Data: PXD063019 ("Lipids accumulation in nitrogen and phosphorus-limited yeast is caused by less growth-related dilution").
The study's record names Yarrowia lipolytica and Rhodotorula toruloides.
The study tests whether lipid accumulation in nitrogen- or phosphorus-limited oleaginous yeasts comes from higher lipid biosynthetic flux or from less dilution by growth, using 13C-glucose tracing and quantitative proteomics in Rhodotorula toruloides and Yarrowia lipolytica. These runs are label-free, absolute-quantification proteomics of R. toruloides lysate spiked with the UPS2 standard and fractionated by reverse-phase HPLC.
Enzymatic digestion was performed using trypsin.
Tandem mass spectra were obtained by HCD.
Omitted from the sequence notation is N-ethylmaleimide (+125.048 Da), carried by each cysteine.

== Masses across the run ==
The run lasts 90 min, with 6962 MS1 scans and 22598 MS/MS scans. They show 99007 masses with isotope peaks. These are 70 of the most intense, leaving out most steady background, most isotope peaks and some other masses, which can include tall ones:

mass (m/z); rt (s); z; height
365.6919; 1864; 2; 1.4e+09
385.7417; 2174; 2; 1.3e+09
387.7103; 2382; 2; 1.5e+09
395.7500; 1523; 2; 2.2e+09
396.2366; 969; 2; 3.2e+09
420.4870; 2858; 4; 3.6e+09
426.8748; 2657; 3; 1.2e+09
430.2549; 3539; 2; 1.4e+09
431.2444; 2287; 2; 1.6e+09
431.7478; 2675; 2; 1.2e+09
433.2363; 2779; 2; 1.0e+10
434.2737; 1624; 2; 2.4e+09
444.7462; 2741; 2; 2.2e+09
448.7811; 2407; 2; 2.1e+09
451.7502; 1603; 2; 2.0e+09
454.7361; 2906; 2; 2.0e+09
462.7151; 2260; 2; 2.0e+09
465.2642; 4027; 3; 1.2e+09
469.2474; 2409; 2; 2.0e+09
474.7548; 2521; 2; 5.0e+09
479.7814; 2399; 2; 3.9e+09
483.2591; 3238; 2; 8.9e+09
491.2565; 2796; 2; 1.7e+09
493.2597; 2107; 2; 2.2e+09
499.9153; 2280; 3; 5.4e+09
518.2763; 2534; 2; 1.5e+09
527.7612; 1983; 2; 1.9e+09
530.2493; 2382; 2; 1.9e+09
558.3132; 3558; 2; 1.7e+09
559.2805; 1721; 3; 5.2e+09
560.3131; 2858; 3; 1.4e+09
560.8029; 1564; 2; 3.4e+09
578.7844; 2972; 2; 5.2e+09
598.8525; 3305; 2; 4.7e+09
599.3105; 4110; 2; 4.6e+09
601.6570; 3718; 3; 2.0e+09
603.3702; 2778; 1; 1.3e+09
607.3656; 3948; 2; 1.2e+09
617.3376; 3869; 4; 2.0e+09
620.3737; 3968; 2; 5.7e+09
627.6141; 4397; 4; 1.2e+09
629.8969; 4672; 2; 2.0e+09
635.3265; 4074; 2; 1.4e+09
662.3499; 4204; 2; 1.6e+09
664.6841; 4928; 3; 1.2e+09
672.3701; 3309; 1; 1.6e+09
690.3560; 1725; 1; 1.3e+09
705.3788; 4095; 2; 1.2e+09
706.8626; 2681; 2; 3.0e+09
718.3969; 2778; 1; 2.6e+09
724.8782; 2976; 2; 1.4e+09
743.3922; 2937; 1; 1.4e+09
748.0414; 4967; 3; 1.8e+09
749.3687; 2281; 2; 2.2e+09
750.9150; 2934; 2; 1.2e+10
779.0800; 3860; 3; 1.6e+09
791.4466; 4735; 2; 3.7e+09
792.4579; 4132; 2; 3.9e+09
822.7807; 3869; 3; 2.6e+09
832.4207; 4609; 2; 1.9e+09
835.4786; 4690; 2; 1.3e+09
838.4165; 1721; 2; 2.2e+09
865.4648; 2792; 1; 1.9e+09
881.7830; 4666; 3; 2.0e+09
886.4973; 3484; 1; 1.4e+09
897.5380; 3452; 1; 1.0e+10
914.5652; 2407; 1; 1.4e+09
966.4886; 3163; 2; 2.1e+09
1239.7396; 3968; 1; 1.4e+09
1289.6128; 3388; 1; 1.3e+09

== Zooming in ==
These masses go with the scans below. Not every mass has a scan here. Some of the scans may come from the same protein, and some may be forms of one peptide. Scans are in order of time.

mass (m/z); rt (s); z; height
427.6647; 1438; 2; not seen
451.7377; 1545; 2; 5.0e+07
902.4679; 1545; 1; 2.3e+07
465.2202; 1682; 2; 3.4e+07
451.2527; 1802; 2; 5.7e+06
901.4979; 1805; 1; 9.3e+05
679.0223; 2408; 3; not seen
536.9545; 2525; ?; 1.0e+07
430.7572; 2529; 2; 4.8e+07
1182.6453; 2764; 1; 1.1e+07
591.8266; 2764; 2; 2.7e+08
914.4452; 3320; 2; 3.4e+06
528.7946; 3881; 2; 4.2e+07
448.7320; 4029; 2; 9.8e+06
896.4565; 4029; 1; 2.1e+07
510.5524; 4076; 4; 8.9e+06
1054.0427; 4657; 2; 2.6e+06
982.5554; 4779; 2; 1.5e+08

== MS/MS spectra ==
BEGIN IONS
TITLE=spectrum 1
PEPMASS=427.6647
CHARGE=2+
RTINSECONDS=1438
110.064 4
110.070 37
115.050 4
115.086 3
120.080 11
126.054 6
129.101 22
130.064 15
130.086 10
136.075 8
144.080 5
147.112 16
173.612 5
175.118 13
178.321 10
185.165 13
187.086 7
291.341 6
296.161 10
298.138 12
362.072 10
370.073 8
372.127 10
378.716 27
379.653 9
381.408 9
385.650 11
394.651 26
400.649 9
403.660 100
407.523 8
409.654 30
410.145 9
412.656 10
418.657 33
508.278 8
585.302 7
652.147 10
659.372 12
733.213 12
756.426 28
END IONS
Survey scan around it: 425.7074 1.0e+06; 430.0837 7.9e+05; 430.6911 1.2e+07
Peptide call: no confident match

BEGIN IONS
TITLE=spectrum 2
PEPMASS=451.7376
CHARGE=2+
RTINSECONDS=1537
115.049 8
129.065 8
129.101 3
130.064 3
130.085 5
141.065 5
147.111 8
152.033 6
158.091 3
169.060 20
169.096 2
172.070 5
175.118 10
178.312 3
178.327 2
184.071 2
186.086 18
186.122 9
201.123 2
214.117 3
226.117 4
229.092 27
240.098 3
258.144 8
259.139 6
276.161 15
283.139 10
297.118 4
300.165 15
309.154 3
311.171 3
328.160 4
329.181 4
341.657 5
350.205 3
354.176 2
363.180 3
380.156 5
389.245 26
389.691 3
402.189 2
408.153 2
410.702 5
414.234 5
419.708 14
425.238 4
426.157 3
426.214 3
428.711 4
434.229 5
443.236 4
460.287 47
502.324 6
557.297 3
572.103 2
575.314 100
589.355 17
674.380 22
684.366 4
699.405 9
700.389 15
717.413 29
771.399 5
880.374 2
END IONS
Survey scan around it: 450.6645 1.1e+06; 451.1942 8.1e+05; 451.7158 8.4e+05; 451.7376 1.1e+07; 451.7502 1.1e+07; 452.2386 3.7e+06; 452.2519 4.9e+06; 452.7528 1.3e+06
Peptide call: GGNVDALTR
Estimated probability: 0.99
Assignments:
115.049,b2
158.091,y1-NH3
172.070,internal GN
175.118,y1
186.122,internal NV-CO
214.117,internal NV
229.092,b3
259.139,y2-NH3
300.165,a4
328.160,b4
329.181,y6-NH3(2+)
389.245,y3
426.157,b5-NH3
460.287,y4
557.297,y5-H2O
575.314,y5
674.380,y6
771.399,y7-NH3

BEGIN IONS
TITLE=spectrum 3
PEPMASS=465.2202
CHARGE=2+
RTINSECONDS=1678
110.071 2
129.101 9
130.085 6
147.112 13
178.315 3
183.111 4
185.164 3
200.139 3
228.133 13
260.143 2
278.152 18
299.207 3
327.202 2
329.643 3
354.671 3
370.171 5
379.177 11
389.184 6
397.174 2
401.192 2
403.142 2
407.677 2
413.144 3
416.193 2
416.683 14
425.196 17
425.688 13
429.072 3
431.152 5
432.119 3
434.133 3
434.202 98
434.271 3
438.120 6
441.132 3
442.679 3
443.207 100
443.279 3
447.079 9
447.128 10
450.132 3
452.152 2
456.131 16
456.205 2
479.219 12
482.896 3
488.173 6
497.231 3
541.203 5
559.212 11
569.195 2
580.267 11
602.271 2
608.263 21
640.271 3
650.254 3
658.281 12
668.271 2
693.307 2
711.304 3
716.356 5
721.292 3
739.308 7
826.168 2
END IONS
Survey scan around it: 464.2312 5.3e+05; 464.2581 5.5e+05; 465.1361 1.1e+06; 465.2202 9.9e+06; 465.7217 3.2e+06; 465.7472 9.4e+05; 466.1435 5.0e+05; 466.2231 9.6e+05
Peptide call: not identified

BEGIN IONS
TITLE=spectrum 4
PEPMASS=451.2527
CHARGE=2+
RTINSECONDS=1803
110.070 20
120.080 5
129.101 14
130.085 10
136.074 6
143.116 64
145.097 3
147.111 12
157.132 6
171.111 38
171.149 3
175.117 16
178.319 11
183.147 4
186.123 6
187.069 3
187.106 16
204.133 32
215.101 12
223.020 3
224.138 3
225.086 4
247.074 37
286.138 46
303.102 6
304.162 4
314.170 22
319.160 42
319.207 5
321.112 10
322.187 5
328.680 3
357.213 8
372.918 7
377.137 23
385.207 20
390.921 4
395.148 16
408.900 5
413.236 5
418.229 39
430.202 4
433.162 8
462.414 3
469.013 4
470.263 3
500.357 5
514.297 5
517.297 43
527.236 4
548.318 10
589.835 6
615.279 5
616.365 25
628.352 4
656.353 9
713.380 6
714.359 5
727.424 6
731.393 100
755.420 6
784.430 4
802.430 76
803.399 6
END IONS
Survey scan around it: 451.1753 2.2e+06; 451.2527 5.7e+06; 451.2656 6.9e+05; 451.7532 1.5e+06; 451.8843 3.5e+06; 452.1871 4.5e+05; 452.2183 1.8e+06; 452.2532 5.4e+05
Peptide call: VADVVVDGK
Estimated probability: 0.99
Assignments:
129.101,y1-H2O
130.085,y1-NH3
143.116,a2
147.111,y1
171.111,b2
186.123,y2-H2O
187.069,internal AD
187.106,y2-NH3
204.133,y2
215.101,internal DV
286.138,b3
314.170,internal DVV
319.160,y3
357.213,a4
385.207,b4
413.236,internal DVVV
418.229,y4
517.297,y5
616.365,y6
713.380,y7-H2O
714.359,y7-NH3
731.393,y7
802.430,y8

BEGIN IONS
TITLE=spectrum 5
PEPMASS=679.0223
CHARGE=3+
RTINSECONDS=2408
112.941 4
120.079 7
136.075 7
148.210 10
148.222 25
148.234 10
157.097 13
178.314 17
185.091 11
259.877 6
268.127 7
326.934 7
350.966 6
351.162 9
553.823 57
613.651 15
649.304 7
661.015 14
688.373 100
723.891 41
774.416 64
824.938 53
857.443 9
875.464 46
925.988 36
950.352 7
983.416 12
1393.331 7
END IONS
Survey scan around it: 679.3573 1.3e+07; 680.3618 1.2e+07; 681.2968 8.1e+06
Peptide call: SPTTTTAPGDQPVRPSLPGR
Estimated probability: 0.90
Assignments:
157.097,a2
185.091,b2
268.127,b3-H2O
553.823,y10(2+)
688.373,y13(2+)
723.891,y14(2+)
774.416,y15(2+)
824.938,y16(2+)
875.464,y17(2+)
925.988,y18(2+)

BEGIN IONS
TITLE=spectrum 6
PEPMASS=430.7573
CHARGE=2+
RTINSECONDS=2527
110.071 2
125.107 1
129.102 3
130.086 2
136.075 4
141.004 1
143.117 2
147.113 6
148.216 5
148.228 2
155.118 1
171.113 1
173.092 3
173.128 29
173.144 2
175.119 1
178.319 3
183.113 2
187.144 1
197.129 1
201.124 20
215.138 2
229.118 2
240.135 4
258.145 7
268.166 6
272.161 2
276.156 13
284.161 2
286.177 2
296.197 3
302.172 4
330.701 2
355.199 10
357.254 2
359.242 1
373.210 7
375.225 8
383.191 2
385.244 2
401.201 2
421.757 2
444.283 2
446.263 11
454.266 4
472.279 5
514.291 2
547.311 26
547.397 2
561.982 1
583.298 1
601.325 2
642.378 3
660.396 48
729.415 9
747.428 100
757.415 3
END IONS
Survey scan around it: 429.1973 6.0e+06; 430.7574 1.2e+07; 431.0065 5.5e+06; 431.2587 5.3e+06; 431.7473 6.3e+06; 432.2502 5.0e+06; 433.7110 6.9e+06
Peptide call: ISLTAVEK
Estimated probability: 0.98
Assignments:
129.102,y1-H2O
130.086,y1-NH3
143.117,internal AV-CO
147.113,y1
171.113,internal AV
173.092,internal TA
173.128,a2
183.113,b2-H2O
187.144,internal LT-CO
197.129,internal LT-H2O
201.124,b2
215.138,internal LT
229.118,internal VE
258.145,y2-H2O
268.166,internal LTA-H2O
272.161,internal TAV
276.156,y2
284.161,internal SLT-H2O
286.177,internal LTA
296.197,b3-H2O
302.172,internal SLT
330.701,y6(2+)
373.210,internal SLTA
375.225,y3
385.244,internal LTAV
401.201,internal TAVE
421.757,p-H2O(2+)
446.263,y4
547.311,y5
660.396,y6
729.415,y7-H2O
747.428,y7

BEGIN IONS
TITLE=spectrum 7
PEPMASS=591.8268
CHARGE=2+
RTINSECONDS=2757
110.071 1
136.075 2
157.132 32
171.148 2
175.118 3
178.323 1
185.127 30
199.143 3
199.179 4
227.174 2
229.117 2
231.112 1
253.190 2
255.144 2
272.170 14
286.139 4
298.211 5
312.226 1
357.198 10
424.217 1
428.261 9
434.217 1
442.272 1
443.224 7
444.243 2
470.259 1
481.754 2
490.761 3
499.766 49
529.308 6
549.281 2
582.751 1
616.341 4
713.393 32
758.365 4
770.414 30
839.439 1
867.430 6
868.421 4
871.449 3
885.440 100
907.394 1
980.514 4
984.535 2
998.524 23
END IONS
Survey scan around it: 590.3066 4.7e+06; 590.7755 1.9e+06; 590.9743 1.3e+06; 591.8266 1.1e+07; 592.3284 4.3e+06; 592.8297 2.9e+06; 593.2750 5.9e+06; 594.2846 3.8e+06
Peptide call: ALIDGPSTGVPR
Estimated probability: 0.99
Assignments:
157.132,a2
175.118,y1
185.127,b2
199.179,internal LI-CO
227.174,internal LI
229.117,internal ID
255.144,y2-NH3
272.170,y2
286.139,internal IDG
298.211,b3
357.198,y7(2+)
428.261,y4
434.217,y9-H2O(2+)
443.224,y9(2+)
470.259,b5
490.761,y10-H2O(2+)
499.766,y10(2+)
529.308,y5
616.341,y6
713.393,y7
770.414,y8
867.430,y9-H2O
868.421,y9-NH3
885.440,y9
980.514,y10-H2O
998.524,y10

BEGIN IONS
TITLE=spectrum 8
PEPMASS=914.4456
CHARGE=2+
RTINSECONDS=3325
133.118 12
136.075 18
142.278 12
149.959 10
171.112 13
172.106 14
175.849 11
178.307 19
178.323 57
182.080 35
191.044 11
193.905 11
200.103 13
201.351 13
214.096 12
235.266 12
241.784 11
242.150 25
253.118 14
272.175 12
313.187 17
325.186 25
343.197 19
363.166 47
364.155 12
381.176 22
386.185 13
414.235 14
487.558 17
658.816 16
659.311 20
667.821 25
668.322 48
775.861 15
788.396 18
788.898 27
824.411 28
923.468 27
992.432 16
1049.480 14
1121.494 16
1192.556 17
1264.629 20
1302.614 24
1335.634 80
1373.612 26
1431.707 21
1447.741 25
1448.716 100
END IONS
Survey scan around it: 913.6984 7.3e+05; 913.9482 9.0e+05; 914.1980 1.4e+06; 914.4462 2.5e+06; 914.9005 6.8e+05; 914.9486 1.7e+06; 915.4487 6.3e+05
Peptide call: LGATLANSGHPEDAIQAY
Estimated probability: 0.90
Assignments:
136.075,imm. Y
171.112,b2
182.080,y1
242.150,b3
253.118,y2
313.187,internal AIQ
325.186,b4-H2O
343.197,b4
363.166,y3-H2O
381.176,y3
658.816,b14-H2O(2+)
659.311,b14-NH3(2+)
667.821,b14(2+)
788.396,b16(2+)
788.898,b16(2+) 13C

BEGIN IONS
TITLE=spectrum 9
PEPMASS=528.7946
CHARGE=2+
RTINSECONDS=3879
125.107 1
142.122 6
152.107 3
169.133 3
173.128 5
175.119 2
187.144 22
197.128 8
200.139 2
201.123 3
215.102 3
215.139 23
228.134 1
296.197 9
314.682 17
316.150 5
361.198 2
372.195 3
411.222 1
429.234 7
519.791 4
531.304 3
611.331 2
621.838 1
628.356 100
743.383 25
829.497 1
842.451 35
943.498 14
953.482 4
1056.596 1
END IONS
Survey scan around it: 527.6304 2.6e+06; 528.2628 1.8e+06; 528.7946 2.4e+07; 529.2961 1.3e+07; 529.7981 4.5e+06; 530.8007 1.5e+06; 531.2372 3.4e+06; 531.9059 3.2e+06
Peptide call: LTVDPGLWR
Estimated probability: 0.99
Assignments:
173.128,internal TV-CO
175.119,y1
187.144,a2
197.128,b2-H2O
201.123,internal TV
215.102,internal VD
215.139,b2
296.197,b3-H2O
314.682,y5(2+)
316.150,internal TVD
361.198,y2
372.195,y6(2+)
411.222,b4-H2O
429.234,b4
519.791,p-H2O(2+)
531.304,y4
611.331,y5-NH3
628.356,y5
743.383,y6
842.451,y7
943.498,y8

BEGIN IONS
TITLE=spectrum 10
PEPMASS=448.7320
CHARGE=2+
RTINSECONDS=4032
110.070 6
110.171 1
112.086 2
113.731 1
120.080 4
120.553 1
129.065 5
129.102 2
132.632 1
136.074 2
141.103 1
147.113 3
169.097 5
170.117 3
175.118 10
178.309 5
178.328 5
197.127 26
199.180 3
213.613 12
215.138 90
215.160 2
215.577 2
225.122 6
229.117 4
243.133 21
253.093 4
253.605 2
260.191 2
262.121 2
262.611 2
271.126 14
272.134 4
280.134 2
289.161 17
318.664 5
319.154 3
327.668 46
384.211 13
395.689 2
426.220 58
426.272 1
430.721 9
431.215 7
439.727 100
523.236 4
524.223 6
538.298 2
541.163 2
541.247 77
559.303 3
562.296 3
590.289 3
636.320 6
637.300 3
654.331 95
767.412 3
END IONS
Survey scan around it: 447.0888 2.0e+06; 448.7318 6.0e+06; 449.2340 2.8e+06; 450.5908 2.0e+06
Peptide call: EIIDHNR
Estimated probability: 0.99
Assignments:
110.070,imm. H
112.086,imm. R-NH3
175.118,y1
215.138,a2
225.122,b2-H2O
229.117,internal ID
243.133,b2
253.093,internal DH
262.121,y4-H2O(2+)
262.611,y4-NH3(2+)
271.126,y4(2+)
272.134,y2-NH3
289.161,y2
318.664,y5-H2O(2+)
319.154,y5-NH3(2+)
327.668,y5(2+)
384.211,y6(2+)
426.220,y3
439.727,p-H2O(2+)
523.236,y4-H2O
524.223,y4-NH3
541.247,y4
590.289,b5-H2O
636.320,y5-H2O
637.300,y5-NH3
654.331,y5
767.412,y6

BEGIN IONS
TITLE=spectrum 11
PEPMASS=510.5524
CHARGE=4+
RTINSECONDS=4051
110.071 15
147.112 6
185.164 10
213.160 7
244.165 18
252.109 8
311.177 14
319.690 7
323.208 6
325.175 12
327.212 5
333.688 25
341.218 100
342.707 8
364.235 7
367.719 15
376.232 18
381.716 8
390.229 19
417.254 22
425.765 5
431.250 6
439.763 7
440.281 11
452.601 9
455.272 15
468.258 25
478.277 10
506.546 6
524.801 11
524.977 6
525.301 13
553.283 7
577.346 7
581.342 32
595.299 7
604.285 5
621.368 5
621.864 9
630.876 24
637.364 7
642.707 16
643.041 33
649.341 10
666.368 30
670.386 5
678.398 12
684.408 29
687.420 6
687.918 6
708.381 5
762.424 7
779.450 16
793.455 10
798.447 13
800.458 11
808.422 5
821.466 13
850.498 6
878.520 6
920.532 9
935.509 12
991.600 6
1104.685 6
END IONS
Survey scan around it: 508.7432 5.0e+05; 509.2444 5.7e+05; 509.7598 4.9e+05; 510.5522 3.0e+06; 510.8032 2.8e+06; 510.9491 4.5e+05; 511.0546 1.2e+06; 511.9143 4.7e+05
Peptide call: LGRQPNLVLIHNPFVPPK
Estimated probability: 0.99
Assignments:
110.071,imm. H
147.112,y1
185.164,internal LV-CO
213.160,internal LV
244.165,y2
252.109,internal HN
323.208,y3-H2O
325.175,b6-NH3(2+)
327.212,b3
333.688,b6(2+)
341.218,y3
342.707,y6(2+)
364.235,internal LIH
381.716,b7-NH3(2+)
390.229,b7(2+)
431.250,b8-NH3(2+)
439.763,b8(2+)
452.601,b12(3+)
455.272,b4
468.258,y8(2+)
478.277,internal LIHN
524.801,y9(2+)
525.301,y9(2+) 13C
581.342,y10(2+)
630.876,y11(2+)
642.707,y17(3+)
643.041,y17(3+) 13C
649.341,b6-NH3
666.368,b6
678.398,b12(2+)
684.408,y6
687.420,y12(2+)
687.918,y12(2+) 13C
762.424,b7-NH3
779.450,b7
798.447,y7
800.458,b14(2+)
878.520,b8
935.509,y8
991.600,b9
1104.685,b10

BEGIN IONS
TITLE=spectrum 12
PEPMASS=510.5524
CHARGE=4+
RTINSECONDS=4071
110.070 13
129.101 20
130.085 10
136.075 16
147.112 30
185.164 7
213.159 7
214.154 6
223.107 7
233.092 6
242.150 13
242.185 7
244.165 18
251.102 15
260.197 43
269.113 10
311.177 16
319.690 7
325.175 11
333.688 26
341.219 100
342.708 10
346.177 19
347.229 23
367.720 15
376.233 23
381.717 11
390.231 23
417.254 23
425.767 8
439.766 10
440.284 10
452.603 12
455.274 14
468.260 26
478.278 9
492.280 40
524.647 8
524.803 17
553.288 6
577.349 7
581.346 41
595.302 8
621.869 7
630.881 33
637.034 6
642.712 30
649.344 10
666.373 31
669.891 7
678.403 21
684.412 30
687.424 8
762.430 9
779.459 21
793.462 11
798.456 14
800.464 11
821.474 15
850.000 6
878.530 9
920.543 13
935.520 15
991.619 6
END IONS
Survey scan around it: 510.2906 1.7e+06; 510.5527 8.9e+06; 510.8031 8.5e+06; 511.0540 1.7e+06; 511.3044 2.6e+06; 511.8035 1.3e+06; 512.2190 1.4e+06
Same precursor as scan 11 and at about the same time. Recurring here: scan 11's y7, y8, y8(2+), y9(2+), y10(2+), y11(2+), y12(2+) and y17(3+).
Peptide call: LGRQPNLVLIHNPFVPPK
Estimated probability: 0.99
Assignments:
110.070,imm. H
129.101,y1-H2O
130.085,y1-NH3
147.112,y1
185.164,internal LV-CO
213.159,internal LV
244.165,y2
325.175,b6-NH3(2+)
333.688,b6(2+)
341.219,y3
342.708,y6(2+)
381.717,b7-NH3(2+)
390.231,b7(2+)
439.766,b8(2+)
440.284,y4
452.603,b12(3+)
455.274,b4
468.260,y8(2+)
478.278,internal LIHN
524.803,y9(2+)
581.346,y10(2+)
630.881,y11(2+)
642.712,y17(3+)
649.344,b6-NH3
666.373,b6
669.891,b12-NH3(2+)
678.403,b12(2+)
684.412,y6
687.424,y12(2+)
762.430,b7-NH3
779.459,b7
798.456,y7
800.464,b14(2+)
850.000,b15(2+)
878.530,b8
935.520,y8
991.619,b9

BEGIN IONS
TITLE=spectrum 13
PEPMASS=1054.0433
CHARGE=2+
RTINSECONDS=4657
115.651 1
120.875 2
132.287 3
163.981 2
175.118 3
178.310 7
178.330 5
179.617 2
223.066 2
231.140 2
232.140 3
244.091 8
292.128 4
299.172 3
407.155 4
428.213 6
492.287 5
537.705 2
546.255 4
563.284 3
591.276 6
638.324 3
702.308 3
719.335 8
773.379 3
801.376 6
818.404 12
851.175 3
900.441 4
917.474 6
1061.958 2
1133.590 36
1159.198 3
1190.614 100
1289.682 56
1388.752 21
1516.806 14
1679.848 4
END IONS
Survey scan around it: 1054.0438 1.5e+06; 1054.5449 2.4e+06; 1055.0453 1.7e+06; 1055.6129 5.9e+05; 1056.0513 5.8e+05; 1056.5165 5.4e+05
Peptide call: ALNEYQVVGPSTNLEFLGR
Estimated probability: 0.99
Assignments:
175.118,y1
232.140,y2
244.091,internal NE
292.128,internal YQ
299.172,b3
407.155,internal NEY
428.213,b4
492.287,y4
563.284,a5
591.276,b5
702.308,b6-NH3
719.335,b6
801.376,b7-NH3
818.404,b7
900.441,b8-NH3
917.474,b8
1133.590,y10
1190.614,y11
1289.682,y12
1388.752,y13
1516.806,y14

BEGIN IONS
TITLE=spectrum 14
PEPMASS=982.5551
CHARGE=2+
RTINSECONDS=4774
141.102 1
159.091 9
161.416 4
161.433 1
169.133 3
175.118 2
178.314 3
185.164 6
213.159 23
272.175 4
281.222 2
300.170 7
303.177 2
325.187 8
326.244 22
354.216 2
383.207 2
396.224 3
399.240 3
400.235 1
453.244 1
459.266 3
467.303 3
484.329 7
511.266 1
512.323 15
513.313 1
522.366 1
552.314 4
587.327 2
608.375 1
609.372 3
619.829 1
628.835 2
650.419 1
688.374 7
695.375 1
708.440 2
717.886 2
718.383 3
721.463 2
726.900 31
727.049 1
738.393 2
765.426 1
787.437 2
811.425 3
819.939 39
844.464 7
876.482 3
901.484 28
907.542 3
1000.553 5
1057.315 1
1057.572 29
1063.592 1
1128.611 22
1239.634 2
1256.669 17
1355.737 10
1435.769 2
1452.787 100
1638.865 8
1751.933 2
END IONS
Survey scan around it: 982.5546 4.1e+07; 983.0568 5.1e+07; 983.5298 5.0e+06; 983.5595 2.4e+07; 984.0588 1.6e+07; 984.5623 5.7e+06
Peptide call: LVIWPVQAGVGGVTQGVQR
Estimated probability: 0.99
Assignments:
159.091,imm. W
175.118,y1
185.164,a2
213.159,b2
272.175,internal IW-CO
300.170,internal IW
303.177,y2
325.187,internal PVQ
326.244,b3
383.207,internal WPV
396.224,internal PVQA
399.240,internal VIW
453.244,internal PVQAG
459.266,y4
484.329,a4
511.266,internal WPVQ
512.323,b4
552.314,internal PVQAGV
587.327,y5
609.372,b5
619.829,y13-H2O(2+)
628.835,y13(2+)
688.374,y6
708.440,b6
718.383,y15-NH3(2+)
726.900,y15(2+)
787.437,y7
811.425,y16-NH3(2+)
819.939,y16(2+)
844.464,y8
876.482,y17(2+)
901.484,y9
907.542,b8
1000.553,y10
1057.572,y11
1128.611,y12
1239.634,y13-NH3
1256.669,y13
1355.737,y14
1435.769,y15-NH3
1452.787,y15
1638.865,y16

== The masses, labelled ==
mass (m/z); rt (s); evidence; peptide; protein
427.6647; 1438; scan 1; unknown; -
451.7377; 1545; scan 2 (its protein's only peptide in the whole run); GGNVDALTR; Mitochondrial import inner membrane translocase subunit TIM16 (A0A511KJ32) (rests on one peptide)
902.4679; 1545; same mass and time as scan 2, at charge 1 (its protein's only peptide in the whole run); GGNVDALTR; Mitochondrial import inner membrane translocase subunit TIM16 (A0A511KJ32) (rests on one peptide)
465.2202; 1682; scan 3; unknown; -
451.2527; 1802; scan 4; VADVVVDGK; RHTO0S09e04764g1_1 (A0A061BC26)
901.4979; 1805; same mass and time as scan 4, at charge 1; VADVVVDGK; RHTO0S09e04764g1_1 (A0A061BC26)
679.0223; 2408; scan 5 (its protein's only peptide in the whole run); SPTTTTAPGDQPVRPSLPGR; dolichol kinase (A0A0K3C7Z9) (rests on one peptide)
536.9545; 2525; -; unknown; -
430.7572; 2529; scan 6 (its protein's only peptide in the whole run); ISLTAVEK; Protein arginine N-methyltransferase (A0A0K3CC19) (rests on one peptide)
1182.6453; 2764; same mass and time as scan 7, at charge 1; ALIDGPSTGVPR; RHTO0S05e01002g1_1 (A0A061AZX1)
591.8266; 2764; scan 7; ALIDGPSTGVPR; RHTO0S05e01002g1_1 (A0A061AZX1)
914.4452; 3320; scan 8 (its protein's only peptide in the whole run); LGATLANSGHPEDAIQAY; Peroxisomal targeting signal receptor (A0A0K3CRU3) (rests on one peptide)
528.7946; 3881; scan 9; LTVDPGLWR; Nuclear pore complex protein Nup85 (A0A0K3CAZ0)
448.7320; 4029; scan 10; EIIDHNR; RHTO0S05e01002g1_1 (A0A061AZX1)
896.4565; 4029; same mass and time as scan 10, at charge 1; EIIDHNR; RHTO0S05e01002g1_1 (A0A061AZX1)
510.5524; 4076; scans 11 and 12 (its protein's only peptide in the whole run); LGRQPNLVLIHNPFVPPK; RHTO0S06e04368g1_1 (A0A061B210) (rests on one peptide)
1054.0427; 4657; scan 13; ALNEYQVVGPSTNLEFLGR; Nuclear pore complex protein Nup85 (A0A0K3CAZ0)
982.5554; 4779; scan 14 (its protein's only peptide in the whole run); LVIWPVQAGVGGVTQGVQR; a variant or close relative of Arp2/3 complex 41 kDa subunit (A0A0K3CGT4) (rests on one peptide)

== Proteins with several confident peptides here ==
- Scans 7 and 10: 2 peptides of RHTO0S05e01002g1_1 (AAT19DRAFT_15054, A0A061AZX1). These scans cover residues 32-50 of its 138 residues.
- Scans 9 and 13: 2 peptides of Nuclear pore complex protein Nup85 (FGENESH: predicted gene_3.109, A0A0K3CAZ0). These scans cover residues 418-426 and 1097-1115 of its 1419 residues.